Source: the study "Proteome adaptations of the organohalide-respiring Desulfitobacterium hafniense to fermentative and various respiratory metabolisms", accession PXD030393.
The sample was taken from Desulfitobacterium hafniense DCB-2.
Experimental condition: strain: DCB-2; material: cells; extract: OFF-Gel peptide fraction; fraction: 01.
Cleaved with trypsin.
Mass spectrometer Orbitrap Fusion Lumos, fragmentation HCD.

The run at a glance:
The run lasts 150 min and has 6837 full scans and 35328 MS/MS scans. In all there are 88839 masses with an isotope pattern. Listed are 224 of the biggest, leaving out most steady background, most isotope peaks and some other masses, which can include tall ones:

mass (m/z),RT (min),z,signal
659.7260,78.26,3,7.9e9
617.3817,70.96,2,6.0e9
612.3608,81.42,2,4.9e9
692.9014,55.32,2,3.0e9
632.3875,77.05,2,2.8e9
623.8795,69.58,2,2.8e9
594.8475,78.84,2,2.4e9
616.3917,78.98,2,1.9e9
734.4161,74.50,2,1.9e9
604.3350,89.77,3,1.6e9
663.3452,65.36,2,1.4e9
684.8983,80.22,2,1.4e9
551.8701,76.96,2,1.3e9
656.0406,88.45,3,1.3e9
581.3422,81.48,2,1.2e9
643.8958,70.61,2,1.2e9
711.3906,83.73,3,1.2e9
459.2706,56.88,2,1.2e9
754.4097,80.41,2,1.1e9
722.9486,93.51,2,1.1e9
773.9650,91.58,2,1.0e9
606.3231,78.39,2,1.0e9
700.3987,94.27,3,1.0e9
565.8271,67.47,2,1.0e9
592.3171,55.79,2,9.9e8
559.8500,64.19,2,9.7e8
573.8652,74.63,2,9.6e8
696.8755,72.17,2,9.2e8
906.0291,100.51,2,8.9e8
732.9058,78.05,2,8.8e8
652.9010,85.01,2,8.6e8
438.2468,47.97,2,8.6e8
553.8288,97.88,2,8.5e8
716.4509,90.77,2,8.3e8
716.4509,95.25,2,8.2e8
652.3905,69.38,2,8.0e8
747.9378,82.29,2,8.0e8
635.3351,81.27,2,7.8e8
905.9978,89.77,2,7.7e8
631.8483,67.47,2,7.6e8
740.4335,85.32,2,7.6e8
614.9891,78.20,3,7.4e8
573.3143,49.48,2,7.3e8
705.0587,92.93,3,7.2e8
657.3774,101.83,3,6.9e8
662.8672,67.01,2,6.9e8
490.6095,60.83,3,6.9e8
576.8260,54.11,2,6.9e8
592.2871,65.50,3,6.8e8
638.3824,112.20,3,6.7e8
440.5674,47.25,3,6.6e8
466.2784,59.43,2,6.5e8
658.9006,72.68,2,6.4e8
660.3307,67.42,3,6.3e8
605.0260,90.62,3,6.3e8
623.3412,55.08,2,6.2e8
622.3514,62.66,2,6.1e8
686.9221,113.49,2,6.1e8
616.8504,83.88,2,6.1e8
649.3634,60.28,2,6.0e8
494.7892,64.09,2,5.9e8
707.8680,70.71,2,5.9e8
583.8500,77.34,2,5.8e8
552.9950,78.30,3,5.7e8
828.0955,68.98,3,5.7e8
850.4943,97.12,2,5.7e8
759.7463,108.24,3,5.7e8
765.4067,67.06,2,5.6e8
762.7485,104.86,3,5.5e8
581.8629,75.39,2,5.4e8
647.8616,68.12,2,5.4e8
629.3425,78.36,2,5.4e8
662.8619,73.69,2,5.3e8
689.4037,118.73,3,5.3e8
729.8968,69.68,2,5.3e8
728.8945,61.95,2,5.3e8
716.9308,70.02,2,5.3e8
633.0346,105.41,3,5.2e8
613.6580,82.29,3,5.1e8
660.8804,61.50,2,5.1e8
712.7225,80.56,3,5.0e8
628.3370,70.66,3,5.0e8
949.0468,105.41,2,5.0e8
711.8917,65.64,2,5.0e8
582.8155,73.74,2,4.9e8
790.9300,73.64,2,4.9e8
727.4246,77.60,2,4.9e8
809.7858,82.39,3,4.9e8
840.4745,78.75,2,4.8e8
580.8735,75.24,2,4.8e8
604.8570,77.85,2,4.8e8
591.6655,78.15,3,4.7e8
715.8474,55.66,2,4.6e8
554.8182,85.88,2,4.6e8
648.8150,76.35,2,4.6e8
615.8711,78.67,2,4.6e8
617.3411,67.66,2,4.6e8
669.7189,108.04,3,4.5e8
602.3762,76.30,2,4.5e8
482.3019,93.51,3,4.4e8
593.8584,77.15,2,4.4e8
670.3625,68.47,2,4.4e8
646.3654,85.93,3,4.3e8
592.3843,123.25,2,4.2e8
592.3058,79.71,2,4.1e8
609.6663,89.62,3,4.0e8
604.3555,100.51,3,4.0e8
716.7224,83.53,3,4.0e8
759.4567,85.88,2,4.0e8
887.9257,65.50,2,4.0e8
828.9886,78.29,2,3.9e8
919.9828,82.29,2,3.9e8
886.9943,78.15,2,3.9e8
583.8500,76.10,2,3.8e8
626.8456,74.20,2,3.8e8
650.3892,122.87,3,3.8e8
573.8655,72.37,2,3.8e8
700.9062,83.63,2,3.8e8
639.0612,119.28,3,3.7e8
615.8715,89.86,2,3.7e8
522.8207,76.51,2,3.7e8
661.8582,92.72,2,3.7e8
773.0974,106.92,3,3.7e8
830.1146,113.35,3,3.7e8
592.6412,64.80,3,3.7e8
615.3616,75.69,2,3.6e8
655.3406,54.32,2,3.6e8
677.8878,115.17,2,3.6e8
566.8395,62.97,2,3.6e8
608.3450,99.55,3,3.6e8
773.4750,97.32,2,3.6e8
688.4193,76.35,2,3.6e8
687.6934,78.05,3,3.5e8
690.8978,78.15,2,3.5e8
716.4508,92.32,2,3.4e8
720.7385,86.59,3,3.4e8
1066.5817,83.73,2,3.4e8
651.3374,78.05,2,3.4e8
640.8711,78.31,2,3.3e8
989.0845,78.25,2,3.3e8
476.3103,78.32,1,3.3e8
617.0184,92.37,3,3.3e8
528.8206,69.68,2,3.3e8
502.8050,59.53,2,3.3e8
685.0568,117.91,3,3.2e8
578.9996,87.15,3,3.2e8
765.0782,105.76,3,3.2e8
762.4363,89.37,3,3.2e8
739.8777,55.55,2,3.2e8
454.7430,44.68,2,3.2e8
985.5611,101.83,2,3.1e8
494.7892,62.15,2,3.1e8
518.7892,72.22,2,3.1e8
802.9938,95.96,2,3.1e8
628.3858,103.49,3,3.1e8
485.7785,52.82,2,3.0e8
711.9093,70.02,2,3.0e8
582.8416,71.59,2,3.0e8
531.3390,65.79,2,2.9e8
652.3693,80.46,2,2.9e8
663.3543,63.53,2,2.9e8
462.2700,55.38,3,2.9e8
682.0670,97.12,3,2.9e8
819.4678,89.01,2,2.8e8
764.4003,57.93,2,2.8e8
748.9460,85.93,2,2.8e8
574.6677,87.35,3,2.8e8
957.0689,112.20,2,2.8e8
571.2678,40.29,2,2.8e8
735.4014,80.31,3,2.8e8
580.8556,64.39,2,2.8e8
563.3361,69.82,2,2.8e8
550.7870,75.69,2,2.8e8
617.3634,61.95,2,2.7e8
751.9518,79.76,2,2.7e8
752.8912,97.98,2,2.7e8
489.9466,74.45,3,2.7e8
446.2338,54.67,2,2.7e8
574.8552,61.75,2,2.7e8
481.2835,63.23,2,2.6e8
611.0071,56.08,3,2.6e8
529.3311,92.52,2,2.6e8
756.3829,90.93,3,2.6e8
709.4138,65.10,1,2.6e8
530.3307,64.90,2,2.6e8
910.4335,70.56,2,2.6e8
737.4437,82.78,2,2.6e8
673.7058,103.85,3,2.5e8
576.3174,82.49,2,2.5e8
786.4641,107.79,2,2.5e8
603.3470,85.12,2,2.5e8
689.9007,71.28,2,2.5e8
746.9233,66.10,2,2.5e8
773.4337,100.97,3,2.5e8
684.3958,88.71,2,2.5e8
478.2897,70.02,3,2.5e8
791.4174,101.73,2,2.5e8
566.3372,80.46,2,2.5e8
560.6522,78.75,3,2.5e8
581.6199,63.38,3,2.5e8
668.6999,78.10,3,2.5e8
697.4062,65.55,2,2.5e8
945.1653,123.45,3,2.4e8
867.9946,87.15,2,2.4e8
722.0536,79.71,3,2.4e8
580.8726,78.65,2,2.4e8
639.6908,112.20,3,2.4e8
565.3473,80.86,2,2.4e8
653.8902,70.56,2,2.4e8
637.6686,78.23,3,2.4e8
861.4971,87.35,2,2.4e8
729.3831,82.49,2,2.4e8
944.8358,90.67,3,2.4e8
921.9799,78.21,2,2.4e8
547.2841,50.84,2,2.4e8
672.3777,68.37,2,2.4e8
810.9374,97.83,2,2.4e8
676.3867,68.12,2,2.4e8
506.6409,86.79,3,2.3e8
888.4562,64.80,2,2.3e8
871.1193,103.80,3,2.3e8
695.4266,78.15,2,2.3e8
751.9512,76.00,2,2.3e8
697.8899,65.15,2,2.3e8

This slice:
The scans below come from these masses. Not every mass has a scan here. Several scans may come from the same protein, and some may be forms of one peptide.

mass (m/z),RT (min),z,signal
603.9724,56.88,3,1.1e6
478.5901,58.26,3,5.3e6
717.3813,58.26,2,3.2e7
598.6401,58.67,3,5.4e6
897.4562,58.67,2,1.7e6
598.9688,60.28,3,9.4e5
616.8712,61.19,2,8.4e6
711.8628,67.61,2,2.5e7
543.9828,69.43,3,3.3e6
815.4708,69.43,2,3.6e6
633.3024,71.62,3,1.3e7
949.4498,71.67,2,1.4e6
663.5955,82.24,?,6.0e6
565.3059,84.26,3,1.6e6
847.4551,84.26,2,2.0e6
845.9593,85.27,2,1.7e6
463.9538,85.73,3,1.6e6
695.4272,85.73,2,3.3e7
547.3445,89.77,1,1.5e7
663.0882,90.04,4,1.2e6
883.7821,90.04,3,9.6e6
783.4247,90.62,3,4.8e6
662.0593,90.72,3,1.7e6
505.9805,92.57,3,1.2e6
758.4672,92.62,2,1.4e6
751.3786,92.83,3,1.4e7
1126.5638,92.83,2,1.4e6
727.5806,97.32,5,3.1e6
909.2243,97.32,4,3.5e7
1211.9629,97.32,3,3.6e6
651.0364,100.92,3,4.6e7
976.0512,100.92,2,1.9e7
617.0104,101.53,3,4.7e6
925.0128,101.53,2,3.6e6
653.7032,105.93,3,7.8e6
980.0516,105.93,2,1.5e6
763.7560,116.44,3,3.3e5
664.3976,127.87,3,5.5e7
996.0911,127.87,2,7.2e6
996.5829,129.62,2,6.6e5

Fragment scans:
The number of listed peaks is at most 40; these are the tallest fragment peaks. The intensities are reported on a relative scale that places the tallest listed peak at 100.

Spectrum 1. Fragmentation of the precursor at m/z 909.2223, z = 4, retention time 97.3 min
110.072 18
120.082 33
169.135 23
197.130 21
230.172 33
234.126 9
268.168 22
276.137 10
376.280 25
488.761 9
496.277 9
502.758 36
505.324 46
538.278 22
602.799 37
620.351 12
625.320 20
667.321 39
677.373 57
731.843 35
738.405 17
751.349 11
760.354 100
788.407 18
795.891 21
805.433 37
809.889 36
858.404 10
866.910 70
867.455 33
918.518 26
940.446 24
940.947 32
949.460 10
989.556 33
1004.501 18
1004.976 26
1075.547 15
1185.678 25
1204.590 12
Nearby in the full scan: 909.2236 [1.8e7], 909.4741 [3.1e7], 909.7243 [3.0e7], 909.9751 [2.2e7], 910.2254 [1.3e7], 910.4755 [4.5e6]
Possible identities:
* [TMT6plex]-HEELEHAEEEGVNFQLLTNPVAIQGDEK[TMT6plex] (secure)
Source protein: Glutamate synthase (NADPH), homotetrameric (Dhaf_3501, B8FQ58)
Matched peaks:
- 110.072: Imm-H
- 120.082: Imm-F
- 169.135: internal-PV-CO
- 197.130: internal-PV
- 230.172: whole tag
- 268.168: internal-PVA
- 276.137: internal-FQ
- 376.280: y1
- 496.277: b2
- 502.758: b6²⁺
- 505.324: y2
- 538.278: b7²⁺
- 602.799: b8²⁺
- 620.351: y3
- 625.320: b3
- 667.321: b9²⁺
- 677.373: y4
- 731.843: b10²⁺
- 738.405: b4
- 751.349: b11-H2O²⁺
- 760.354: b11²⁺
- 788.407: y5-NH3
- 805.433: y5
- 809.889: b12²⁺
- 858.404: b13-NH3²⁺
- 866.910: b13²⁺
- 867.455: b5
- 918.518: y6
- 940.446: b14²⁺
- 940.947: b14²⁺ 13C
- 989.556: y7
- 1004.501: b6
- 1075.547: b7
- 1185.678: y9
- 1204.590: b8

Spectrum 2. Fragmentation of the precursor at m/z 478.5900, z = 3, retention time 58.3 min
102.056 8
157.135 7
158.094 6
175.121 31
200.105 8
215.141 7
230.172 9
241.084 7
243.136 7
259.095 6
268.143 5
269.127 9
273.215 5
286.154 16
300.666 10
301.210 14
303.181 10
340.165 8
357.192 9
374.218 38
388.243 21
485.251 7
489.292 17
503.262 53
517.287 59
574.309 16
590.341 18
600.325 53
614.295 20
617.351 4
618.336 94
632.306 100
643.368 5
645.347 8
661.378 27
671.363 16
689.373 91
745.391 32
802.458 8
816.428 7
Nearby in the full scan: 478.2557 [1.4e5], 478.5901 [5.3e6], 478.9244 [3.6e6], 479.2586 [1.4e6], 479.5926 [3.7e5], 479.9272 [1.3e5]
Possible identities:
* [TMT6plex]-ASETAIEEAQR (secure)
Source protein: Glutamate synthase (NADPH), homotetrameric (Dhaf_3501, B8FQ58)
Matched peaks:
- 102.056: Imm-E
- 158.094: y1-NH3
- 175.121: y1
- 200.105: internal-AQ
- 215.141: internal-IE-CO
- 230.172: whole tag
- 241.084: internal-EE-H2O
- 243.136: internal-IE
- 259.095: internal-EE
- 273.215: a1
- 286.154: y2-NH3
- 301.210: b1
- 303.181: y2
- 357.192: y3-NH3
- 374.218: y3
- 388.243: b2
- 485.251: y4-H2O
- 489.292: a3
- 503.262: y4
- 517.287: b3
- 590.341: a4
- 600.325: b4-H2O
- 614.295: y5-H2O
- 618.336: b4
- 632.306: y5
- 661.378: a5
- 671.363: b5-H2O
- 689.373: b5
- 745.391: y6
- 802.458: b6
- 816.428: y7

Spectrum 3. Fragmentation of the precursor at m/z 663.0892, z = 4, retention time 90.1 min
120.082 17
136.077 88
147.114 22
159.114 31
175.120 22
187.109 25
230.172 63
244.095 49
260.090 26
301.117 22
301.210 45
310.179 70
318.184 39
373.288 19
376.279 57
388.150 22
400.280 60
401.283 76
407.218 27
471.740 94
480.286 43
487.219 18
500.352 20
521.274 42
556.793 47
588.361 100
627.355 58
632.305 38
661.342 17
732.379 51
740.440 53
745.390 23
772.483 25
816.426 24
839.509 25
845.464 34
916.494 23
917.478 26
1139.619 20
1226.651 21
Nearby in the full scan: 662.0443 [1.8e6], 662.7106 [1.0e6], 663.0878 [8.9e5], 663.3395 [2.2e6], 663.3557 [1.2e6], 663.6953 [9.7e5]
Relative to scan 2, the neutral mass is about 1215.58 Da heavier. Shared peaks include scan 2's b1, y1, y5, y6 and y7.
Possible identities:
* [TMT6plex]-AHNFNEVALGYASETAIEEAQR (probable)
Source protein: Glutamate synthase (NADPH), homotetrameric (Dhaf_3501, B8FQ58)
Matched peaks:
- 120.082: Imm-F
- 136.077: Imm-Y
- 175.120: y1
- 230.172: whole tag
- 301.210: b1
- 407.218: b5²⁺
- 471.740: b6²⁺
- 521.274: b7²⁺
- 556.793: b8²⁺
- 632.305: y5
- 745.390: y6
- 816.426: y7
- 917.478: y8

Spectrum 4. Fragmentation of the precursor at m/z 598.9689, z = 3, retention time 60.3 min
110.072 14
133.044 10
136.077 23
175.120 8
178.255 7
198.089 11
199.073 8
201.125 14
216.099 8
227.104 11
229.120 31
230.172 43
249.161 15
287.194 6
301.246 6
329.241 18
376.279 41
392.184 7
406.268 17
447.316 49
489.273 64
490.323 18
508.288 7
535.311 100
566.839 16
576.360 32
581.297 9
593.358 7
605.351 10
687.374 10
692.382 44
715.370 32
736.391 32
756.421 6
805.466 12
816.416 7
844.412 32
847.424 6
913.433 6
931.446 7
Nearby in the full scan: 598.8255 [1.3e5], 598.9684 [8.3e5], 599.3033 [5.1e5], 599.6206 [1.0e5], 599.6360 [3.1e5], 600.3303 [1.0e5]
Possible identities:
* [TMT6plex]-VC[Carbamidomethyl]PQ[Deamidated]ESQC[Carbamidomethyl]EAK[TMT6plex] (secure)
Source protein: Glutamate synthase (NADPH), homotetrameric (Dhaf_3501, B8FQ58)
Matched peaks:
- 133.044: Imm-C(cam)
- 198.089: internal-SQ-H2O
- 216.099: internal-SQ
- 227.104: internal-PQ[Deamidated]
- 230.172: whole tag
- 301.246: a1
- 329.241: b1
- 376.279: y1
- 447.316: y2
- 489.273: b2
- 576.360: y3
- 687.374: a4
- 715.370: b4
- 736.391: y4
- 816.416: a5
- 844.412: b5
- 847.424: y5-NH3
- 913.433: b6-H2O
- 931.446: b6

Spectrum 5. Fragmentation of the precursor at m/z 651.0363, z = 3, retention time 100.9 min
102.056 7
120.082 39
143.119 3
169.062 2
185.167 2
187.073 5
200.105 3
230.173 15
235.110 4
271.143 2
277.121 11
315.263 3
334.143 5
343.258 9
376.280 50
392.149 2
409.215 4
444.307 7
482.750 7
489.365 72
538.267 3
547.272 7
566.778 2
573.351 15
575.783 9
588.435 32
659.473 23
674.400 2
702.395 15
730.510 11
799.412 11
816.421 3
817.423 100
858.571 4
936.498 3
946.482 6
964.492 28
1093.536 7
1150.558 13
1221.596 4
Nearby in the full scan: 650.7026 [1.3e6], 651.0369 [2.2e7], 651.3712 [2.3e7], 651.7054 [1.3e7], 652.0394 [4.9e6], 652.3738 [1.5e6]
Possible identities:
* [TMT6plex]-ITEEDFEGAAAVIK[TMT6plex] (secure)
Source protein: Glutamate synthase (NADPH), homotetrameric (Dhaf_3501, B8FQ58)
Matched peaks:
- 102.056: Imm-E
- 120.082: Imm-F
- 169.062: internal-EG-H2O
- 187.073: internal-EG
- 200.105: internal-GAA
- 230.173: whole tag
- 271.143: internal-GAAA
- 277.121: internal-FE
- 315.263: a1
- 334.143: internal-FEG
- 343.258: b1
- 376.280: y1
- 392.149: internal-EDF
- 444.307: b2
- 489.365: y2
- 573.351: b3
- 588.435: y3
- 659.473: y4
- 674.400: a4
- 702.395: b4
- 730.510: y5
- 799.412: b5-H2O
- 817.423: b5
- 858.571: y7
- 936.498: a6
- 946.482: b6-H2O
- 964.492: b6
- 1093.536: b7
- 1150.558: b8
- 1221.596: b9

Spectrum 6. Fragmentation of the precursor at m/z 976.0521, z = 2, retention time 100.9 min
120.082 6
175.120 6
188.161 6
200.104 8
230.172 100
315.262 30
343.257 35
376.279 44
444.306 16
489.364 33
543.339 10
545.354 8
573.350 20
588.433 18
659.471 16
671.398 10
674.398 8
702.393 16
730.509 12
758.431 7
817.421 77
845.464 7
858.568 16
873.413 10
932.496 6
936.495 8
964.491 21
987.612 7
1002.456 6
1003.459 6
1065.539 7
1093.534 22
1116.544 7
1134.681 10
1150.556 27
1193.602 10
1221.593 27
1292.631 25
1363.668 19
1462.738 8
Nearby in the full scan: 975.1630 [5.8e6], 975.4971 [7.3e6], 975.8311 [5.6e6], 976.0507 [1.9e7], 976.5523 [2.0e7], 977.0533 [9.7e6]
The same neutral mass as scan 5, at another charge and at about the same time. Recurring here: scan 5's b8, b9, y1, y2, y3, y4, y5 and y7.
Possible identities:
* [TMT6plex]-ITEEDFEGAAAVIK[TMT6plex] (secure)
Source protein: Glutamate synthase (NADPH), homotetrameric (Dhaf_3501, B8FQ58)
Matched peaks:
- 120.082: Imm-F
- 200.104: internal-GAA
- 230.172: whole tag
- 315.262: a1
- 343.257: b1
- 376.279: y1
- 444.306: b2
- 489.364: y2
- 545.354: a3
- 573.350: b3
- 588.433: y3
- 659.471: y4
- 674.398: a4
- 702.393: b4
- 730.509: y5
- 817.421: b5
- 858.568: y7
- 936.495: a6
- 964.491: b6
- 987.612: y8
- 1065.539: a7
- 1093.534: b7
- 1134.681: y9
- 1150.556: b8
- 1193.602: a9
- 1221.593: b9
- 1292.631: b10
- 1363.668: b11
- 1462.738: b12
Probable second peptide in the scan: [TMT6plex]-LAEQSSSSTAQIAQLIEGM[Oxidation]QEETAR, 3+, precursor 975.16. Ions: y1 175.120, b3 543.339, b4 671.398, b5 758.431, b6 845.464, b7 932.496

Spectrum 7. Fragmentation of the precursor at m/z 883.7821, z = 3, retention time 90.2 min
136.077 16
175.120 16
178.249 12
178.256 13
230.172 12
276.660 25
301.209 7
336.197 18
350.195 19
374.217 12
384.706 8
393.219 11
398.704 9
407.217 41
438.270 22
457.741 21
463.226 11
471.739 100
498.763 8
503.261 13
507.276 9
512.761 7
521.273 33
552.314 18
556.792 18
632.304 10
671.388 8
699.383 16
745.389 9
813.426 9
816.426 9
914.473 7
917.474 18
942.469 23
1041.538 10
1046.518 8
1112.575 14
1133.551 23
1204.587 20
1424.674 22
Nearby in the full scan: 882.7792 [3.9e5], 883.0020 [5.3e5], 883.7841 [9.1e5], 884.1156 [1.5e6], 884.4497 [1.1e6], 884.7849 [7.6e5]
Same neutral mass as scan 3, at another charge and at about the same time. Recurring here: that scan's b6²⁺, b7²⁺, b8²⁺, y1, y5, y6, y7 and y8.
Possible identities:
* [TMT6plex]-AHNFNEVALGYASETAIEEAQR (secure)
Source protein: Glutamate synthase (NADPH), homotetrameric (Dhaf_3501, B8FQ58)
Matched peaks:
- 136.077: Imm-Y
- 175.120: y1
- 230.172: whole tag
- 276.660: b3²⁺
- 301.209: b1
- 350.195: b4²⁺
- 374.217: y3
- 398.704: b5-NH3²⁺
- 407.217: b5²⁺
- 438.270: b2
- 463.226: b6-NH3²⁺
- 471.739: b6²⁺
- 503.261: y4
- 512.761: b7-NH3²⁺
- 521.273: b7²⁺
- 552.314: b3
- 556.792: b8²⁺
- 632.304: y5
- 671.388: a4
- 699.383: b4
- 745.389: y6
- 813.426: b5
- 816.426: y7
- 914.473: a6
- 917.474: y8
- 942.469: b6
- 1041.538: b7
- 1046.518: y9
- 1112.575: b8
- 1133.551: y10
- 1204.587: y11
- 1424.674: y13

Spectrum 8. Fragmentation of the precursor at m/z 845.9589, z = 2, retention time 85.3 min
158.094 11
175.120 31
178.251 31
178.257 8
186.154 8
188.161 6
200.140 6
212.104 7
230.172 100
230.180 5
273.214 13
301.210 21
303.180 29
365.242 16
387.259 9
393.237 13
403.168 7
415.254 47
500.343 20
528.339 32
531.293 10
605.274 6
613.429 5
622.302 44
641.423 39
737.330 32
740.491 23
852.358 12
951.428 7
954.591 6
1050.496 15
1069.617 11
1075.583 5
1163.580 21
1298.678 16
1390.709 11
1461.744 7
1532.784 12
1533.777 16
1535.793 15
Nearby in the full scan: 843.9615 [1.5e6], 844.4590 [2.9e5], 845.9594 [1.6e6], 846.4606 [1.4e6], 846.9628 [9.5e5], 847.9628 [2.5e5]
Possible identities:
* [TMT6plex]-YPNSVVGVDIDAGR (favoured)
Source protein: UDP-glucose/GDP-mannose dehydrogenase (Dhaf_0892, B8FY68), if the peptide is right
Matched peaks:
- 158.094: y1-NH3
- 175.120: y1
- 230.172: whole tag
- 303.180: y3
- 365.242: a1
- 393.237: b1
- 531.293: y5
- 1298.678: y13

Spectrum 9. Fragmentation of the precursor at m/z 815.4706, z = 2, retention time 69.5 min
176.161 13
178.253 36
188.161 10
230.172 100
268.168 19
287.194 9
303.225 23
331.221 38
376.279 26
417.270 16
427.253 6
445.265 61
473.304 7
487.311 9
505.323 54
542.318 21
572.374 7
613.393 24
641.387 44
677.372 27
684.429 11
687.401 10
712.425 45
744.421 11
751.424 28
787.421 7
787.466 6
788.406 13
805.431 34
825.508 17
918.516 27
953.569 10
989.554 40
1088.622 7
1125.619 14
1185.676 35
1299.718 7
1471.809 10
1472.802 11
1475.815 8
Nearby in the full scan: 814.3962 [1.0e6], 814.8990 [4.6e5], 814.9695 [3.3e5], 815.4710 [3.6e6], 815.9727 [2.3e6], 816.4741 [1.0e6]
Relative to scan 1, the neutral mass is about 2003.93 Da lighter. Recurring here: scan 1's y1, y2, y4, y5, y6, y7 and y9.
Possible identities:
* [TMT6plex]-TNPVAIQGDEK[TMT6plex] (secure)
Source protein: Glutamate synthase (NADPH), homotetrameric (Dhaf_3501, B8FQ58)
Matched peaks:
- 230.172: whole tag
- 268.168: internal-PVA
- 303.225: a1
- 331.221: b1
- 376.279: y1
- 417.270: a2
- 427.253: b2-H2O
- 445.265: b2
- 487.311: y2-H2O
- 505.323: y2
- 542.318: b3
- 613.393: a4
- 641.387: b4
- 677.372: y4
- 684.429: a5
- 712.425: b5
- 787.421: y5-H2O
- 788.406: y5-NH3
- 805.431: y5
- 825.508: b6
- 918.516: y6
- 953.569: b7
- 989.554: y7
- 1088.622: y8
- 1125.619: b9
- 1185.676: y9
- 1299.718: y10

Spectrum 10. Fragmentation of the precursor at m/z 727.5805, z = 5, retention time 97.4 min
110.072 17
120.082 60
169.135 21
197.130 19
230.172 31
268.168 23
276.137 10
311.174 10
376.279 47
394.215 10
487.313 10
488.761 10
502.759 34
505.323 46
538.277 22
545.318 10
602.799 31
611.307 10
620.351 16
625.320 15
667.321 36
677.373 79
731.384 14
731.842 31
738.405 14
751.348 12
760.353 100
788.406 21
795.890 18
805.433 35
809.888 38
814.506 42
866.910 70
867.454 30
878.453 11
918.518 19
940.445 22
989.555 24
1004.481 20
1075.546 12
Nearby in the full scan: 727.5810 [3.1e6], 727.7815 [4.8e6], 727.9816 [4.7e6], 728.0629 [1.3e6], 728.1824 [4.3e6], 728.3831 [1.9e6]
Same neutral mass as scan 1, at another charge and at about the same time. The peaks in common include that scan's b14²⁺, y1, y2, y3, y4, y5, y6 and y7.
Possible identities:
* [TMT6plex]-HEELEHAEEEGVNFQLLTNPVAIQGDEK[TMT6plex] (secure)
Source protein: Glutamate synthase (NADPH), homotetrameric (Dhaf_3501, B8FQ58)
Matched peaks:
- 110.072: Imm-H
- 120.082: Imm-F
- 169.135: internal-PV-CO
- 197.130: internal-PV
- 230.172: whole tag
- 268.168: internal-PVA
- 276.137: internal-FQ
- 311.174: internal-NPV
- 376.279: y1
- 394.215: y5-H2O²⁺
- 487.313: y2-H2O
- 502.759: b6²⁺
- 505.323: y2
- 538.277: b7²⁺
- 602.799: b8²⁺
- 620.351: y3
- 625.320: b3
- 667.321: b9²⁺
- 677.373: y4
- 731.842: b10²⁺
- 738.405: b4
- 751.348: b11-H2O²⁺
- 760.353: b11²⁺
- 788.406: y5-NH3
- 805.433: y5
- 809.888: b12²⁺
- 866.910: b13²⁺
- 867.454: b5
- 918.518: y6
- 940.445: b14²⁺
- 989.555: y7
- 1004.481: b15²⁺
- 1075.546: b7

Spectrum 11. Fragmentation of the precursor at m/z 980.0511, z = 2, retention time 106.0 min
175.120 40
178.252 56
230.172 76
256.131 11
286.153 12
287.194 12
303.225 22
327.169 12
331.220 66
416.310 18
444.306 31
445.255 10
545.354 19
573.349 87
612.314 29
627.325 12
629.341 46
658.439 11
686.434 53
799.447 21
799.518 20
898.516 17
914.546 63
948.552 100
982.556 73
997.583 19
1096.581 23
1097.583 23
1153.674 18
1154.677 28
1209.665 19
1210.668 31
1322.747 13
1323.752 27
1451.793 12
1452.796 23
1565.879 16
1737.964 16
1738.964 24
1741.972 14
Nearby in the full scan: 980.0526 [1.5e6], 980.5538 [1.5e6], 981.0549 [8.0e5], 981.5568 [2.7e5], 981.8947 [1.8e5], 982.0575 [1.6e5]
Possible identities:
* [TMT6plex]-TIELLDM[Oxidation]VGIPSAAQR (secure)
Source protein: Oligopeptide/dipeptide ABC transporter, ATPase subunit (Dhaf_0456, B8G200)
Matched peaks:
- 175.120: y1
- 230.172: whole tag
- 256.131: internal-PSA
- 286.153: y2-NH3
- 303.225: a1
- 327.169: internal-PSAA
- 331.220: b1
- 416.310: a2
- 444.306: b2
- 445.255: y4
- 545.354: a3
- 573.349: b3
- 612.314: y6-NH3
- 629.341: y6
- 658.439: a4
- 686.434: b4
- 799.447: y8
- 799.518: b5
- 898.516: y9
- 914.546: b6
- 997.583: b7-CH4SO
- 1096.581: y11-CH4SO
- 1097.583: y11-CH4SO 13C
- 1153.674: b9-CH4SO
- 1209.665: y12-CH4SO
- 1322.747: y13-CH4SO
- 1451.793: y14-CH4SO

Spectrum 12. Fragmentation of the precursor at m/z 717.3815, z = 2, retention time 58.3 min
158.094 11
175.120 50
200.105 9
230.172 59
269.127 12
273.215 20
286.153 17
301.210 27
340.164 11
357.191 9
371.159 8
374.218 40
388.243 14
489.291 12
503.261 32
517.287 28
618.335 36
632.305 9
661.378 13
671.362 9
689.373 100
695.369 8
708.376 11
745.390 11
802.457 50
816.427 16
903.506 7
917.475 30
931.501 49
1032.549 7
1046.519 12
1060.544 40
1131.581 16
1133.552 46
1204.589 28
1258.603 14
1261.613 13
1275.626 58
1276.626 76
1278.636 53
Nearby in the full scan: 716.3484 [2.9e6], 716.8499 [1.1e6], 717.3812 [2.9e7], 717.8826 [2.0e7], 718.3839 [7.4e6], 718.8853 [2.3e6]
Same neutral mass as scan 2, in a different charge state and at about the same time. Shared peaks include that scan's b5, b6, y1, y3, y4, y5, y6 and y7.
Possible identities:
* [TMT6plex]-ASETAIEEAQR (secure)
Source protein: Glutamate synthase (NADPH), homotetrameric (Dhaf_3501, B8FQ58)
Matched peaks:
- 158.094: y1-NH3
- 175.120: y1
- 200.105: internal-AQ
- 230.172: whole tag
- 273.215: a1
- 286.153: y2-NH3
- 301.210: b1
- 357.191: y3-NH3
- 374.218: y3
- 388.243: b2
- 489.291: a3
- 503.261: y4
- 517.287: b3
- 618.335: b4
- 632.305: y5
- 661.378: a5
- 671.362: b5-H2O
- 689.373: b5
- 708.376: parent-H2O²⁺
- 745.390: y6
- 802.457: b6
- 816.427: y7
- 903.506: a7
- 917.475: y8
- 931.501: b7
- 1032.549: a8
- 1046.519: y9
- 1060.544: b8
- 1131.581: b9
- 1133.552: y10

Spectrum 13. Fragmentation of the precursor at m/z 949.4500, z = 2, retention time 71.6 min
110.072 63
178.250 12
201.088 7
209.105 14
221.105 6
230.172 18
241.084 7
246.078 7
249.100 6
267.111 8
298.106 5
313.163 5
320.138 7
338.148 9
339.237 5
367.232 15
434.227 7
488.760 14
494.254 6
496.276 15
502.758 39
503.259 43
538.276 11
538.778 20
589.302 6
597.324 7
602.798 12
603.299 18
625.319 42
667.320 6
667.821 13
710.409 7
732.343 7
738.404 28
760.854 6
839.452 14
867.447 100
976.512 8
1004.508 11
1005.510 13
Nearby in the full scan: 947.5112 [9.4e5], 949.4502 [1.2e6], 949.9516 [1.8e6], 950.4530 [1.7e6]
Against scan 1, the neutral mass is about 1735.97 Da lighter. Recurring here: that scan's b2, b3, b4, b5, b6, b7²⁺, b8²⁺ and b9²⁺.
Possible identities:
* [TMT6plex]-HEELEHAEEEGVNF (secure)
Source protein: Glutamate synthase (NADPH), homotetrameric (Dhaf_3501, B8FQ58)
Matched peaks:
- 110.072: Imm-H
- 201.088: internal-AE
- 209.105: internal-HA
- 230.172: whole tag
- 249.100: internal-EH-H2O
- 267.111: internal-EH
- 320.138: internal-EHA-H2O
- 338.148: internal-EHA
- 339.237: a1
- 367.232: b1
- 496.276: b2
- 538.276: b7²⁺
- 597.324: a3
- 602.798: b8²⁺
- 625.319: b3
- 667.320: b9²⁺
- 710.409: a4
- 738.404: b4
- 839.452: a5
- 867.447: b5
- 976.512: a6
- 1004.508: b6
- 1005.510: b6 13C

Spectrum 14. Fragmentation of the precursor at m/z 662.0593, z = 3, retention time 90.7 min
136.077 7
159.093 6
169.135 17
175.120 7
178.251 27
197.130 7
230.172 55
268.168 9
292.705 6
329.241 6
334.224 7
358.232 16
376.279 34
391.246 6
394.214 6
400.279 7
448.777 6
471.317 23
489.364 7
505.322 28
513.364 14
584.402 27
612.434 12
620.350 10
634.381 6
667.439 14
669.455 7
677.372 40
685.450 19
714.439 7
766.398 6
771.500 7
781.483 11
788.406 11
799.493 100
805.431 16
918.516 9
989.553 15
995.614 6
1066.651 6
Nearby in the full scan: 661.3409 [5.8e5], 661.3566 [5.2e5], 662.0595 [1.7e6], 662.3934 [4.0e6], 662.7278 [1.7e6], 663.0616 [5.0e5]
Compared with scan 9, the neutral mass is about 354.23 Da heavier. Recurring here: that scan's y1, y2, y4, y5, y6 and y7. Moved by the same mass: scan 9's b1 to 685.450 (b4 here), b2 to 799.493 (b5 here), b4 to 995.614 (b7 here), b5 to 1066.651 (b8 here).
Possible identities:
* [TMT6plex]-QLLTNPVAIQGDEK[TMT6plex] (secure)
Source protein: Glutamate synthase (NADPH), homotetrameric (Dhaf_3501, B8FQ58)
Matched peaks:
- 169.135: internal-PV-CO
- 197.130: internal-PV
- 230.172: whole tag
- 268.168: internal-PVA
- 358.232: b1
- 376.279: y1
- 394.214: y5-H2O²⁺
- 471.317: b2
- 505.322: y2
- 584.402: b3
- 620.350: y3
- 667.439: b4-H2O
- 677.372: y4
- 685.450: b4
- 771.500: a5
- 781.483: b5-H2O
- 788.406: y5-NH3
- 799.493: b5
- 805.431: y5
- 918.516: y6
- 989.553: y7
- 995.614: b7
- 1066.651: b8

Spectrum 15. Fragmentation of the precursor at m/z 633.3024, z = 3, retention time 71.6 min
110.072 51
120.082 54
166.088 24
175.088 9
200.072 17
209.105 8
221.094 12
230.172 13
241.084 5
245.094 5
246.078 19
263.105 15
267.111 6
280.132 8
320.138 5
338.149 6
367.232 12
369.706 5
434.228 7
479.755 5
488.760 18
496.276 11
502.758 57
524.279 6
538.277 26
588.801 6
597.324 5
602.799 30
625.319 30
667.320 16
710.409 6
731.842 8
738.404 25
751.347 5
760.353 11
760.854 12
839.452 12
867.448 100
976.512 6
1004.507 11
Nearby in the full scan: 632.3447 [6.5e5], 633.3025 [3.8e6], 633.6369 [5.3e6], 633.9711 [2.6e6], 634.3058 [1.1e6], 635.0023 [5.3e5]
The same neutral mass as scan 13, at another charge and at about the same time. Recurring here: that scan's b2, b3, b4, b5, b6, b7²⁺, b8²⁺ and b9²⁺.
Possible identities:
* [TMT6plex]-HEELEHAEEEGVNF (secure)
Source protein: Glutamate synthase (NADPH), homotetrameric (Dhaf_3501, B8FQ58)
Matched peaks:
- 110.072: Imm-H
- 120.082: Imm-F
- 166.088: y1
- 209.105: internal-HA
- 230.172: whole tag
- 263.105: y2-NH3
- 267.111: internal-EH
- 280.132: y2
- 320.138: internal-EHA-H2O
- 338.149: internal-EHA
- 367.232: b1
- 369.706: b4²⁺
- 434.228: b5²⁺
- 496.276: b2
- 502.758: b6²⁺
- 538.277: b7²⁺
- 597.324: a3
- 602.799: b8²⁺
- 625.319: b3
- 667.320: b9²⁺
- 710.409: a4
- 731.842: b10²⁺
- 738.404: b4
- 751.347: b11-H2O²⁺
- 760.353: b11²⁺
- 760.854: b11²⁺ 13C
- 839.452: a5
- 867.448: b5
- 976.512: a6
- 1004.507: b6

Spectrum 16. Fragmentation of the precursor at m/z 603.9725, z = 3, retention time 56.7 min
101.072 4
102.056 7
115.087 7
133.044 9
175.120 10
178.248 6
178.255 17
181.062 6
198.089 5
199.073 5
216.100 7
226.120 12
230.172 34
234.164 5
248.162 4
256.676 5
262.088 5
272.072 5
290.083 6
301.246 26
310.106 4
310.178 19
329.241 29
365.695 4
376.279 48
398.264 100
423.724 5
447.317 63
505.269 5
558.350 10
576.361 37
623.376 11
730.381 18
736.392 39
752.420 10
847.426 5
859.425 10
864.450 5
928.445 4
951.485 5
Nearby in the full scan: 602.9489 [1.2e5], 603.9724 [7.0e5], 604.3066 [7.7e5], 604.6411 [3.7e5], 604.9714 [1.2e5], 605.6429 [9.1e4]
Against scan 4, the neutral mass is about 15.01 Da heavier. Recurring here: scan 4's b1, y1, y2, y3 and y4. Moved by the same mass: scan 4's b4 to 730.381, b5 to 859.425.
Possible identities:
* [TMT6plex]-VC[Carbamidomethyl]P[Oxidation]QESQC[Carbamidomethyl]EAK[TMT6plex] (favoured)
Source protein: Glutamate synthase (NADPH), homotetrameric (Dhaf_3501, B8FQ58), if the peptide is right
Matched peaks:
- 101.072: Imm-Q
- 102.056: Imm-E
- 133.044: Imm-C(cam)
- 198.089: internal-SQ-H2O
- 216.100: internal-SQ
- 230.172: whole tag
- 262.088: internal-C[Carbamidomethyl]E-CO
- 272.072: internal-C[Carbamidomethyl]E-H2O
- 290.083: internal-C[Carbamidomethyl]E
- 301.246: a1
- 329.241: b1
- 376.279: y1
- 423.724: y5-H2O²⁺
- 447.317: y2
- 558.350: y3-H2O
- 576.361: y3
- 730.381: b4
- 736.392: y4
- 847.426: y5-NH3
- 859.425: b5
- 864.450: y5
- 928.445: b6-H2O
- 951.485: y6

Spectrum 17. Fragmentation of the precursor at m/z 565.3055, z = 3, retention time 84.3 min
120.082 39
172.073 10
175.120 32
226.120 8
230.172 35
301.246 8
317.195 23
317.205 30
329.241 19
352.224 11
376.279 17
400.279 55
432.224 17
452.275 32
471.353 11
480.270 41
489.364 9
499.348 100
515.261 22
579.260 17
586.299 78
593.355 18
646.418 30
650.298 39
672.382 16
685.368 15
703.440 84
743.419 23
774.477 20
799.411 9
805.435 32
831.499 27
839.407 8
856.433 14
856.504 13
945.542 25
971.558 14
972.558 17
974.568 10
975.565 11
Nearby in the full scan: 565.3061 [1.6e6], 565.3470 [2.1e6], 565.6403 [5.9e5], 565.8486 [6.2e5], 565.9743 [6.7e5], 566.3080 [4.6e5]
Possible identities:
* [TMT6plex]-VAVFGAGNVAM[Oxidation]DAAR (secure)
Source protein: Glutamate synthase (NADPH), homotetrameric (Dhaf_3501, B8FQ58)
Matched peaks:
- 120.082: Imm-F
- 172.073: internal-GN
- 175.120: y1
- 230.172: whole tag
- 301.246: a1
- 317.195: y3
- 329.241: b1
- 400.279: b2
- 432.224: y4
- 471.353: a3
- 499.348: b3
- 515.261: y5-CH4SO
- 579.260: y5
- 586.299: y6-CH4SO
- 646.418: b4
- 650.298: y6
- 685.368: y7-CH4SO
- 703.440: b5
- 774.477: b6
- 799.411: y8-CH4SO
- 831.499: b7
- 856.433: y9-CH4SO
- 945.542: b8

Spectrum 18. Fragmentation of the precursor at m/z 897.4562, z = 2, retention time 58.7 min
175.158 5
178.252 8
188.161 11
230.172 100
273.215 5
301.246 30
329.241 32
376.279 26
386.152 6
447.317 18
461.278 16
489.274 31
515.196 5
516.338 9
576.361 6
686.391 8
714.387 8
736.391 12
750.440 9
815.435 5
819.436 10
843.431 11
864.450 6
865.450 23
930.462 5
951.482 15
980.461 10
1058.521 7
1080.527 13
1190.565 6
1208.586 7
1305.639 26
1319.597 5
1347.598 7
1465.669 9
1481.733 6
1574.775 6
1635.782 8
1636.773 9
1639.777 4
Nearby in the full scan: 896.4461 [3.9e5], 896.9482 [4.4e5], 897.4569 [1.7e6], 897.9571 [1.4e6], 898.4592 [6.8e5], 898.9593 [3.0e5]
Compared with scan 4, the neutral mass is about 0.99 Da lighter. Shared peaks include scan 4's b1, b2, y1, y2, y3 and y4. Moved by the same mass: that scan's b4 to 714.387, b5 to 843.431, b6 to 930.462.
Possible identities:
* [TMT6plex]-VC[Carbamidomethyl]PQESQC[Carbamidomethyl]EAK[TMT6plex] (secure)
Source protein: Glutamate synthase (NADPH), homotetrameric (Dhaf_3501, B8FQ58)
Matched peaks:
- 230.172: whole tag
- 301.246: a1
- 329.241: b1
- 376.279: y1
- 386.152: internal-C[Carbamidomethyl]PQ
- 447.317: y2
- 461.278: a2
- 489.274: b2
- 515.196: internal-C[Carbamidomethyl]PQE
- 576.361: y3
- 686.391: a4
- 714.387: b4
- 736.391: y4
- 815.435: a5
- 843.431: b5
- 864.450: y5
- 930.462: b6
- 951.482: y6
- 1058.521: b7
- 1080.527: y7
- 1190.565: y8-H2O
- 1208.586: y8
- 1305.639: y9
- 1319.597: a9
- 1347.598: b9
- 1465.669: y10

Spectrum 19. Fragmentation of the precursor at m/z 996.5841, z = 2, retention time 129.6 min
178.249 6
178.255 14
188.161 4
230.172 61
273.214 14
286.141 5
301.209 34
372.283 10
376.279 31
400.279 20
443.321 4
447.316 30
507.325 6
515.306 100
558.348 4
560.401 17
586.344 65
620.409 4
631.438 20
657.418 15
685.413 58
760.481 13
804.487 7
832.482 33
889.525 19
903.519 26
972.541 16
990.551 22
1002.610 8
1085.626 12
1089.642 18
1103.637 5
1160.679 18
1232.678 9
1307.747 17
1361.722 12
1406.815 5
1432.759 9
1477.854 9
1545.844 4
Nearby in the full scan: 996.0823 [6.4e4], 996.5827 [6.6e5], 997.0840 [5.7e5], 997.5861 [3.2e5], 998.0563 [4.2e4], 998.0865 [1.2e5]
Possible identities:
* [TMT6plex]-AVN[Deamidated]AVFASIEEALAK[TMT6plex] (secure)
Source protein: Histone family protein DNA-binding protein (Dhaf_0135, B8FZC1)
Matched peaks:
- 230.172: whole tag
- 273.214: a1
- 286.141: internal-VN[Deamidated]A
- 301.209: b1
- 372.283: a2
- 376.279: y1
- 400.279: b2
- 447.316: y2
- 515.306: b3
- 558.348: a4
- 560.401: y3
- 586.344: b4
- 631.438: y4
- 657.418: a5
- 685.413: b5
- 760.481: y5
- 804.487: a6
- 832.482: b6
- 889.525: y6
- 903.519: b7
- 972.541: b8-H2O
- 990.551: b8
- 1002.610: y7
- 1085.626: b9-H2O
- 1089.642: y8
- 1103.637: b9
- 1160.679: y9
- 1232.678: b10
- 1307.747: y10
- 1361.722: b11
- 1406.815: y11
- 1432.759: b12
- 1477.854: y12
- 1545.844: b13

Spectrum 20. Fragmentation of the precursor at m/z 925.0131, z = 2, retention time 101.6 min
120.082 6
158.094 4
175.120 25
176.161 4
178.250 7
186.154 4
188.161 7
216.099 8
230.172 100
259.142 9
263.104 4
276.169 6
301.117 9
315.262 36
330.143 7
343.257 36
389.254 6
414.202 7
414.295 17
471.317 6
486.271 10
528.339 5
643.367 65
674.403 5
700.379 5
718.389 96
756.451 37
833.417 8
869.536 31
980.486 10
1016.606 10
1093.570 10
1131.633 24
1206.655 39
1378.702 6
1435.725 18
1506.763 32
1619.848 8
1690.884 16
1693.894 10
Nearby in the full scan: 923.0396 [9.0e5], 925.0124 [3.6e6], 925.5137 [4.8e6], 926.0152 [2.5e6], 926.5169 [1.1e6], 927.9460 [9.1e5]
Possible identities:
* [TMT6plex]-IAGGDILFDSQNLTR (secure)
Source protein: Oligopeptide/dipeptide ABC transporter, ATPase subunit (Dhaf_0456, B8G200)
Matched peaks:
- 120.082: Imm-F
- 158.094: y1-NH3
- 175.120: y1
- 216.099: internal-SQ
- 230.172: whole tag
- 259.142: y2-NH3
- 263.104: internal-FD
- 276.169: y2
- 301.117: internal-AGGD
- 315.262: a1
- 330.143: internal-SQN
- 343.257: b1
- 389.254: y3
- 414.295: b2
- 471.317: b3
- 486.271: y4-NH3
- 528.339: b4
- 643.367: b5
- 700.379: y6-H2O
- 718.389: y6
- 756.451: b6
- 833.417: y7
- 869.536: b7
- 980.486: y8
- 1016.606: b8
- 1093.570: y9
- 1131.633: b9
- 1206.655: y10
- 1378.702: y12
- 1435.725: y13
- 1506.763: y14

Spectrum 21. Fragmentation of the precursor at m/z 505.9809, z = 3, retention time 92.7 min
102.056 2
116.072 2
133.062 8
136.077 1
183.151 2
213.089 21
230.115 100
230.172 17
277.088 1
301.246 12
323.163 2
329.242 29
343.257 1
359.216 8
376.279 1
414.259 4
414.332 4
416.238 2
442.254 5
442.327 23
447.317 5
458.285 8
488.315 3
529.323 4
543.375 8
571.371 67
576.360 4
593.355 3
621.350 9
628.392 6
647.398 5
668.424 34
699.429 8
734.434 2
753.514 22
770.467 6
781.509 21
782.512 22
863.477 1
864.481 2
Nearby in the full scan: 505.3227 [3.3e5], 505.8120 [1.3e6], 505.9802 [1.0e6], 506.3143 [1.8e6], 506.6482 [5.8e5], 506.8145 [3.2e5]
Possible identities:
* [TMT6plex]-ADLVAAVAEK[TMT6plex]A (probable)
Source protein: Histone family protein DNA-binding protein (Dhaf_0135, B8FZC1)
Matched peaks:
- 102.056: Imm-E
- 230.172: whole tag
- 416.238: b2
- 447.317: y2
- 529.323: b3
- 576.360: y3
- 628.392: b4
- 647.398: y4
- 699.429: b5
- 770.467: b6

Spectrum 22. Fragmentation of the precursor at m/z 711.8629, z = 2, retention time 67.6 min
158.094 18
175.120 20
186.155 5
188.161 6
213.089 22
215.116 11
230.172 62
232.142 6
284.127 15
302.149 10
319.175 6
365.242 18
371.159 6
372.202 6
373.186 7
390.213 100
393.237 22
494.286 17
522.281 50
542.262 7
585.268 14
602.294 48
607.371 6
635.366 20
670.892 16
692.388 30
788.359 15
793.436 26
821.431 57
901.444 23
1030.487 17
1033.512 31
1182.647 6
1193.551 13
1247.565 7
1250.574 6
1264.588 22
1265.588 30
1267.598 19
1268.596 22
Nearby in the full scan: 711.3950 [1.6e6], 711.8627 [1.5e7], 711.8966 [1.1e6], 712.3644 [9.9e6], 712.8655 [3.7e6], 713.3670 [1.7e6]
Possible identities:
* [TMT6plex]-YELGEPDASGR (secure)
Source protein: Glutamate synthase (NADPH), homotetrameric (Dhaf_3501, B8FQ58)
Matched peaks:
- 158.094: y1-NH3
- 175.120: y1
- 213.089: internal-PD
- 215.116: y2-NH3
- 230.172: whole tag
- 232.142: y2
- 284.127: internal-GEP
- 302.149: y3-NH3
- 319.175: y3
- 365.242: a1
- 371.159: internal-PDAS
- 372.202: y4-H2O
- 373.186: y4-NH3
- 390.213: y4
- 393.237: b1
- 494.286: a2
- 522.281: b2
- 585.268: y6-NH3
- 602.294: y6
- 607.371: a3
- 635.366: b3
- 692.388: b4
- 788.359: y8
- 793.436: a5
- 821.431: b5
- 901.444: y9
- 1030.487: y10
- 1033.512: b7

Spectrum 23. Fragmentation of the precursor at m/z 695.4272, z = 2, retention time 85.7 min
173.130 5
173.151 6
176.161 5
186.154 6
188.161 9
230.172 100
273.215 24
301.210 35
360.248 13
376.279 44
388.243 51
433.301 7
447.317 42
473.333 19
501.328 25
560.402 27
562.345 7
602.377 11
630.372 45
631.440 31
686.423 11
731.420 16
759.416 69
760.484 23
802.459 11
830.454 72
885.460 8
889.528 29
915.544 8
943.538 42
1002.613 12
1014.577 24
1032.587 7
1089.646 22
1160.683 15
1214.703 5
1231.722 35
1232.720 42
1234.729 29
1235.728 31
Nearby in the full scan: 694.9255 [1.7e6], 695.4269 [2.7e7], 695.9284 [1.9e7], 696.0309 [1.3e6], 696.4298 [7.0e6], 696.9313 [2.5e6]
Relative to scan 19, this peptide measures about 602.31 Da lighter. Recurring here: scan 19's y1, y2, y3, y4, y5, y6, y7 and y8. Moved by the same mass: that scan's b8 to 388.243 (b2 here), b9 to 501.328 (b3 here), b10 to 630.372 (b4 here), b11 to 759.416 (b5 here), b12 to 830.454 (b6 here).
Possible identities:
* [TMT6plex]-ASIEEALAK[TMT6plex] (secure)
Source protein: Histone family protein DNA-binding protein (Dhaf_0135, B8FZC1)
Matched peaks:
- 230.172: whole tag
- 273.215: a1
- 301.210: b1
- 360.248: a2
- 376.279: y1
- 388.243: b2
- 447.317: y2
- 473.333: a3
- 501.328: b3
- 560.402: y3
- 602.377: a4
- 630.372: b4
- 631.440: y4
- 686.423: parent-H2O²⁺
- 731.420: a5
- 759.416: b5
- 760.484: y5
- 802.459: a6
- 830.454: b6
- 889.528: y6
- 915.544: a7
- 943.538: b7
- 1002.613: y7
- 1014.577: b8
- 1089.646: y8

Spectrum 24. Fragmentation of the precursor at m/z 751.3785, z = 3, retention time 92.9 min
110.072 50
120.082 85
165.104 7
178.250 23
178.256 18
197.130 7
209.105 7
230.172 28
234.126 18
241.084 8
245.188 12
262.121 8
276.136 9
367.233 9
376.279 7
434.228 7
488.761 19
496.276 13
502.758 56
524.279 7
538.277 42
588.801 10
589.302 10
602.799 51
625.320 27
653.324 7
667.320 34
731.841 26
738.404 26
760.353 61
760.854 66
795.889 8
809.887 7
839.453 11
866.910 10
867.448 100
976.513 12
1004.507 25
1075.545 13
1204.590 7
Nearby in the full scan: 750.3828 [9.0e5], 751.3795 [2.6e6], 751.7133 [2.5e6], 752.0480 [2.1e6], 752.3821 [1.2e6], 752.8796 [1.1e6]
Against scan 13, the neutral mass is about 354.23 Da heavier. Shared peaks include that scan's b2, b3, b4, b5, b6, b7²⁺, b8²⁺ and b9²⁺.
Possible identities:
* [TMT6plex]-HEELEHAEEEGVNFQLL (secure)
Source protein: Glutamate synthase (NADPH), homotetrameric (Dhaf_3501, B8FQ58)
Matched peaks:
- 110.072: Imm-H
- 120.082: Imm-F
- 209.105: internal-HA
- 230.172: whole tag
- 234.126: internal-NF-CO
- 245.188: y2
- 262.121: internal-NF
- 276.136: internal-FQ
- 367.233: b1
- 434.228: b5²⁺
- 496.276: b2
- 502.758: b6²⁺
- 538.277: b7²⁺
- 602.799: b8²⁺
- 625.320: b3
- 667.320: b9²⁺
- 731.841: b10²⁺
- 738.404: b4
- 760.353: b11²⁺
- 760.854: b11²⁺ 13C
- 809.887: b12²⁺
- 839.453: a5
- 866.910: b13²⁺
- 867.448: b5
- 976.513: a6
- 1004.507: b6
- 1075.545: b7
- 1204.590: b8

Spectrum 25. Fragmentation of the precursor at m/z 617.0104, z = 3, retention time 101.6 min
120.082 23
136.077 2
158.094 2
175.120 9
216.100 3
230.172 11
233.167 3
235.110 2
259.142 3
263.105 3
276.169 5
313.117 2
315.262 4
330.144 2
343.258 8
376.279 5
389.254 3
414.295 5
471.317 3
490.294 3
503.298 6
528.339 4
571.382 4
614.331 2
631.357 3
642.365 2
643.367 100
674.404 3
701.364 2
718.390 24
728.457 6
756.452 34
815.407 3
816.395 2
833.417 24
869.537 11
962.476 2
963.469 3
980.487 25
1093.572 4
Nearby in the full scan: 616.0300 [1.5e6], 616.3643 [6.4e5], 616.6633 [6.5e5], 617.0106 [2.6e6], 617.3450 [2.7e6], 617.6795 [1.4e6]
Same neutral mass as scan 20, at another charge and at about the same time. The peaks in common include scan 20's b7, y1, y2, y3, y6, y7, y8 and y9.
Possible identities:
* [TMT6plex]-IAGGDILFDSQNLTR (secure)
Source protein: Oligopeptide/dipeptide ABC transporter, ATPase subunit (Dhaf_0456, B8G200)
Matched peaks:
- 120.082: Imm-F
- 158.094: y1-NH3
- 175.120: y1
- 216.100: internal-SQ
- 230.172: whole tag
- 235.110: internal-FD-CO
- 259.142: y2-NH3
- 263.105: internal-FD
- 276.169: y2
- 315.262: a1
- 330.144: internal-SQN
- 343.258: b1
- 389.254: y3
- 414.295: b2
- 471.317: b3
- 503.298: y4
- 528.339: b4
- 614.331: y5-NH3
- 631.357: y5
- 643.367: b5
- 701.364: y6-NH3
- 718.390: y6
- 728.457: a6
- 756.452: b6
- 815.407: y7-H2O
- 816.395: y7-NH3
- 833.417: y7
- 869.537: b7
- 962.476: y8-H2O
- 963.469: y8-NH3
- 980.487: y8
- 1093.572: y9

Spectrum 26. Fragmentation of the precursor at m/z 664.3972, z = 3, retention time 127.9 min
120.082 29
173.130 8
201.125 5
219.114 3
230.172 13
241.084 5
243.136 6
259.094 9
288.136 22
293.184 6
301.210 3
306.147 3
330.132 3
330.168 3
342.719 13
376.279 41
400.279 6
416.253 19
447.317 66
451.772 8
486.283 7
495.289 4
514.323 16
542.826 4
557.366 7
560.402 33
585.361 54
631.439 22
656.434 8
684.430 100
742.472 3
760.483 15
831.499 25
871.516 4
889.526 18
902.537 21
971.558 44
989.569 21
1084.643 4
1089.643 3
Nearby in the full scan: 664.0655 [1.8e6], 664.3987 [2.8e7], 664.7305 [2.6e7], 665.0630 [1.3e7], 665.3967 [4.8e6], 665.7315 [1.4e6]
Compared with scan 19, the neutral mass is about 0.98 Da lighter. Recurring here: that scan's b2, y1, y2, y3, y4, y5, y6 and y8. Moved by the same mass: scan 19's b3 to 514.323, b4 to 585.361, b5 to 684.430, b6 to 831.499, b7 to 902.537.
Possible identities:
* [TMT6plex]-AVNAVFASIEEALAK[TMT6plex] (secure)
Source protein: Histone family protein DNA-binding protein (Dhaf_0135, B8FZC1)
Matched peaks:
- 120.082: Imm-F
- 173.130: internal-SI-CO
- 201.125: internal-SI
- 219.114: internal-FA
- 230.172: whole tag
- 241.084: internal-EE-H2O
- 243.136: internal-IE
- 259.094: internal-EE
- 288.136: internal-FAS-H2O
- 301.210: b1
- 306.147: internal-FAS
- 330.132: internal-EEA
- 330.168: internal-SIE
- 376.279: y1
- 400.279: b2
- 447.317: y2
- 514.323: b3
- 557.366: a4
- 560.402: y3
- 585.361: b4
- 631.439: y4
- 656.434: a5
- 684.430: b5
- 742.472: y5-H2O
- 760.483: y5
- 831.499: b6
- 871.516: y6-H2O
- 889.526: y6
- 902.537: b7
- 971.558: b8-H2O
- 989.569: b8
- 1084.643: b9-H2O
- 1089.643: y8

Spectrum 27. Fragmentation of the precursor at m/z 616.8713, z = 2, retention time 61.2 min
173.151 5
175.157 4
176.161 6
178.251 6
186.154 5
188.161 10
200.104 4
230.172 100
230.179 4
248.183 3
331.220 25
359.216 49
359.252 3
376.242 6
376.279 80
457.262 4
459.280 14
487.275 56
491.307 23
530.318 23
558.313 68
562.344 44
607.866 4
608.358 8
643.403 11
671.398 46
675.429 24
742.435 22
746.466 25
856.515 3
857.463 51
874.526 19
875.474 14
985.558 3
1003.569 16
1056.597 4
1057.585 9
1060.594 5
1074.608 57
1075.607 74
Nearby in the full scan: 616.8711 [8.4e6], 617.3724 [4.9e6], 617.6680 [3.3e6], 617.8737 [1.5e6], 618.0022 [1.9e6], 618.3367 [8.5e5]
Possible identities:
* [TMT6plex]-EQAIADK[TMT6plex] (secure)
Source protein: Periplasmic binding protein (Dhaf_3249, B8G1L5)
Matched peaks:
- 200.104: internal-QA
- 230.172: whole tag
- 331.220: a1
- 359.216: b1
- 359.252: y1-NH3
- 376.279: y1
- 459.280: a2
- 487.275: b2
- 491.307: y2
- 530.318: a3
- 558.313: b3
- 562.344: y3
- 607.866: parent-H2O²⁺
- 608.358: parent-NH3²⁺
- 643.403: a4
- 671.398: b4
- 675.429: y4
- 742.435: b5
- 746.466: y5
- 856.515: y6-H2O
- 857.463: b6
- 874.526: y6

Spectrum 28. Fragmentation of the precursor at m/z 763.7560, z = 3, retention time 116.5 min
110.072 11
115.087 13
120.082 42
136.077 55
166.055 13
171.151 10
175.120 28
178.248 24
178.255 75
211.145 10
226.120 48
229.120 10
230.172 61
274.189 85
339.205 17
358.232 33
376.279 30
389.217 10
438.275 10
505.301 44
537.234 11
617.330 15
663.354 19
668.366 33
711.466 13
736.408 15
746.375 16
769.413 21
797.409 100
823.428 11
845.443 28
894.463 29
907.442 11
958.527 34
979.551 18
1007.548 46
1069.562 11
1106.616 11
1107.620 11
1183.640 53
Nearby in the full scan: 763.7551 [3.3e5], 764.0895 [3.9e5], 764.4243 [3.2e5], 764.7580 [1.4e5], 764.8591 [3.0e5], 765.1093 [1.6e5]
Possible identities:
* [TMT6plex]-QFYEPLVPQLVEVEDVR (secure)
Source protein: UDP-glucose/GDP-mannose dehydrogenase (Dhaf_0892, B8FY68)
Matched peaks:
- 120.082: Imm-F
- 136.077: Imm-Y
- 175.120: y1
- 211.145: internal-PL
- 226.120: internal-PQ
- 229.120: internal-VE
- 230.172: whole tag
- 274.189: y2
- 339.205: internal-PQL
- 358.232: b1
- 389.217: y3
- 438.275: internal-LVPQ
- 505.301: b2
- 617.330: y5
- 668.366: b3
- 746.375: y6
- 769.413: a4
- 797.409: b4
- 845.443: y7
- 894.463: b5
- 958.527: y8
- 979.551: a6
- 1007.548: b6
- 1069.562: y9-NH3
- 1106.616: b7
- 1107.620: b7 13C
- 1183.640: y10

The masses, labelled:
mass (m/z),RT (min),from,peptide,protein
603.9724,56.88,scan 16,[TMT6plex]-VC[Carbamidomethyl]P[Oxidation]QESQC[Carbamidomethyl]EAK[TMT6plex] (uncertain),"Glutamate synthase (NADPH), homotetrameric (B8FQ58), if the peptide is right"
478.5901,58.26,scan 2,[TMT6plex]-ASETAIEEAQR,"Glutamate synthase (NADPH), homotetrameric (B8FQ58)"
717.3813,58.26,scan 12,[TMT6plex]-ASETAIEEAQR,"Glutamate synthase (NADPH), homotetrameric (B8FQ58)"
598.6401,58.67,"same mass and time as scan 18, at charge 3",[TMT6plex]-VC[Carbamidomethyl]PQESQC[Carbamidomethyl]EAK[TMT6plex],"Glutamate synthase (NADPH), homotetrameric (B8FQ58)"
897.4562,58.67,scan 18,[TMT6plex]-VC[Carbamidomethyl]PQESQC[Carbamidomethyl]EAK[TMT6plex],"Glutamate synthase (NADPH), homotetrameric (B8FQ58)"
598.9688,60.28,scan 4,[TMT6plex]-VC[Carbamidomethyl]PQ[Deamidated]ESQC[Carbamidomethyl]EAK[TMT6plex],"Glutamate synthase (NADPH), homotetrameric (B8FQ58)"
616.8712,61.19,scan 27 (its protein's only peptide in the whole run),[TMT6plex]-EQAIADK[TMT6plex],Periplasmic binding protein (B8G1L5) (rests on one peptide)
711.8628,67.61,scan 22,[TMT6plex]-YELGEPDASGR,"Glutamate synthase (NADPH), homotetrameric (B8FQ58)"
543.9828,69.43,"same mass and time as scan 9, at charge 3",[TMT6plex]-TNPVAIQGDEK[TMT6plex],"Glutamate synthase (NADPH), homotetrameric (B8FQ58)"
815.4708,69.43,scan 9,[TMT6plex]-TNPVAIQGDEK[TMT6plex],"Glutamate synthase (NADPH), homotetrameric (B8FQ58)"
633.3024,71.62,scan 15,[TMT6plex]-HEELEHAEEEGVNF,"Glutamate synthase (NADPH), homotetrameric (B8FQ58)"
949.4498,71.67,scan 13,[TMT6plex]-HEELEHAEEEGVNF,"Glutamate synthase (NADPH), homotetrameric (B8FQ58)"
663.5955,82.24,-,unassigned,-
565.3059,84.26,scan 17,[TMT6plex]-VAVFGAGNVAM[Oxidation]DAAR,"Glutamate synthase (NADPH), homotetrameric (B8FQ58)"
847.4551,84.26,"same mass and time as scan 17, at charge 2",[TMT6plex]-VAVFGAGNVAM[Oxidation]DAAR,"Glutamate synthase (NADPH), homotetrameric (B8FQ58)"
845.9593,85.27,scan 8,[TMT6plex]-YPNSVVGVDIDAGR (uncertain),"UDP-glucose/GDP-mannose dehydrogenase (B8FY68), if the peptide is right"
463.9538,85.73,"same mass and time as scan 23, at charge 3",[TMT6plex]-ASIEEALAK[TMT6plex],Histone family protein DNA-binding protein (B8FZC1)
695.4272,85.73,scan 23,[TMT6plex]-ASIEEALAK[TMT6plex],Histone family protein DNA-binding protein (B8FZC1)
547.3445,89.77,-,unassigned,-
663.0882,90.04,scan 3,[TMT6plex]-AHNFNEVALGYASETAIEEAQR,"Glutamate synthase (NADPH), homotetrameric (B8FQ58)"
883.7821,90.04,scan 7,[TMT6plex]-AHNFNEVALGYASETAIEEAQR,"Glutamate synthase (NADPH), homotetrameric (B8FQ58)"
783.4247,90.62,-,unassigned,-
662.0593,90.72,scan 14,[TMT6plex]-QLLTNPVAIQGDEK[TMT6plex],"Glutamate synthase (NADPH), homotetrameric (B8FQ58)"
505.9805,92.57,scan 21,[TMT6plex]-ADLVAAVAEK[TMT6plex]A,Histone family protein DNA-binding protein (B8FZC1)
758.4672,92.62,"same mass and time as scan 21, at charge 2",[TMT6plex]-ADLVAAVAEK[TMT6plex]A,Histone family protein DNA-binding protein (B8FZC1)
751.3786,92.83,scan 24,[TMT6plex]-HEELEHAEEEGVNFQLL,"Glutamate synthase (NADPH), homotetrameric (B8FQ58)"
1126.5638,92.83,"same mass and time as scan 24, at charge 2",[TMT6plex]-HEELEHAEEEGVNFQLL,"Glutamate synthase (NADPH), homotetrameric (B8FQ58)"
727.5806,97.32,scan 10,[TMT6plex]-HEELEHAEEEGVNFQLLTNPVAIQGDEK[TMT6plex],"Glutamate synthase (NADPH), homotetrameric (B8FQ58)"
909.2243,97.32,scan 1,[TMT6plex]-HEELEHAEEEGVNFQLLTNPVAIQGDEK[TMT6plex],"Glutamate synthase (NADPH), homotetrameric (B8FQ58)"
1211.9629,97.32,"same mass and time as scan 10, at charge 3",[TMT6plex]-HEELEHAEEEGVNFQLLTNPVAIQGDEK[TMT6plex],"Glutamate synthase (NADPH), homotetrameric (B8FQ58)"
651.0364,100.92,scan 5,[TMT6plex]-ITEEDFEGAAAVIK[TMT6plex],"Glutamate synthase (NADPH), homotetrameric (B8FQ58)"
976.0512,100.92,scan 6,[TMT6plex]-ITEEDFEGAAAVIK[TMT6plex],"Glutamate synthase (NADPH), homotetrameric (B8FQ58)"
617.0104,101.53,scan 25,[TMT6plex]-IAGGDILFDSQNLTR,"Oligopeptide/dipeptide ABC transporter, ATPase subunit (B8G200)"
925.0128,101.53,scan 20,[TMT6plex]-IAGGDILFDSQNLTR,"Oligopeptide/dipeptide ABC transporter, ATPase subunit (B8G200)"
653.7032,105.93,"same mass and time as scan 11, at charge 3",[TMT6plex]-TIELLDM[Oxidation]VGIPSAAQR,"Oligopeptide/dipeptide ABC transporter, ATPase subunit (B8G200)"
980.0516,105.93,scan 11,[TMT6plex]-TIELLDM[Oxidation]VGIPSAAQR,"Oligopeptide/dipeptide ABC transporter, ATPase subunit (B8G200)"
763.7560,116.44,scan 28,[TMT6plex]-QFYEPLVPQLVEVEDVR,UDP-glucose/GDP-mannose dehydrogenase (B8FY68)
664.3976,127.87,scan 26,[TMT6plex]-AVNAVFASIEEALAK[TMT6plex],Histone family protein DNA-binding protein (B8FZC1)
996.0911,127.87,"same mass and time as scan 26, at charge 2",[TMT6plex]-AVNAVFASIEEALAK[TMT6plex],Histone family protein DNA-binding protein (B8FZC1)
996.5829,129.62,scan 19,[TMT6plex]-AVN[Deamidated]AVFASIEEALAK[TMT6plex],Histone family protein DNA-binding protein (B8FZC1)

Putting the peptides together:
- Scans 1, 2, 3, 4, 5, 6, 7, 9, 10, 12, 13, 14, 15, 17, 18, 22 and 24: 11 peptides of Glutamate synthase (NADPH), homotetrameric (Dhaf_3501, B8FQ58). These scans cover residues 19-40, 66-79, 91-101, 282-296, 321-348 and 359-369 of its 463 residues. Scan 16 may belong here too.
- Scans 11, 20 and 25: 2 peptides of Oligopeptide/dipeptide ABC transporter, ATPase subunit (Dhaf_0456, B8G200). These scans cover residues 62-76 and 130-145 of its 332 residues.
- Scans 19, 21, 23 and 26: 3 peptides of Histone family protein DNA-binding protein (Dhaf_0135, B8FZC1). These scans cover residues 4-14 and 24-38 of its 91 residues.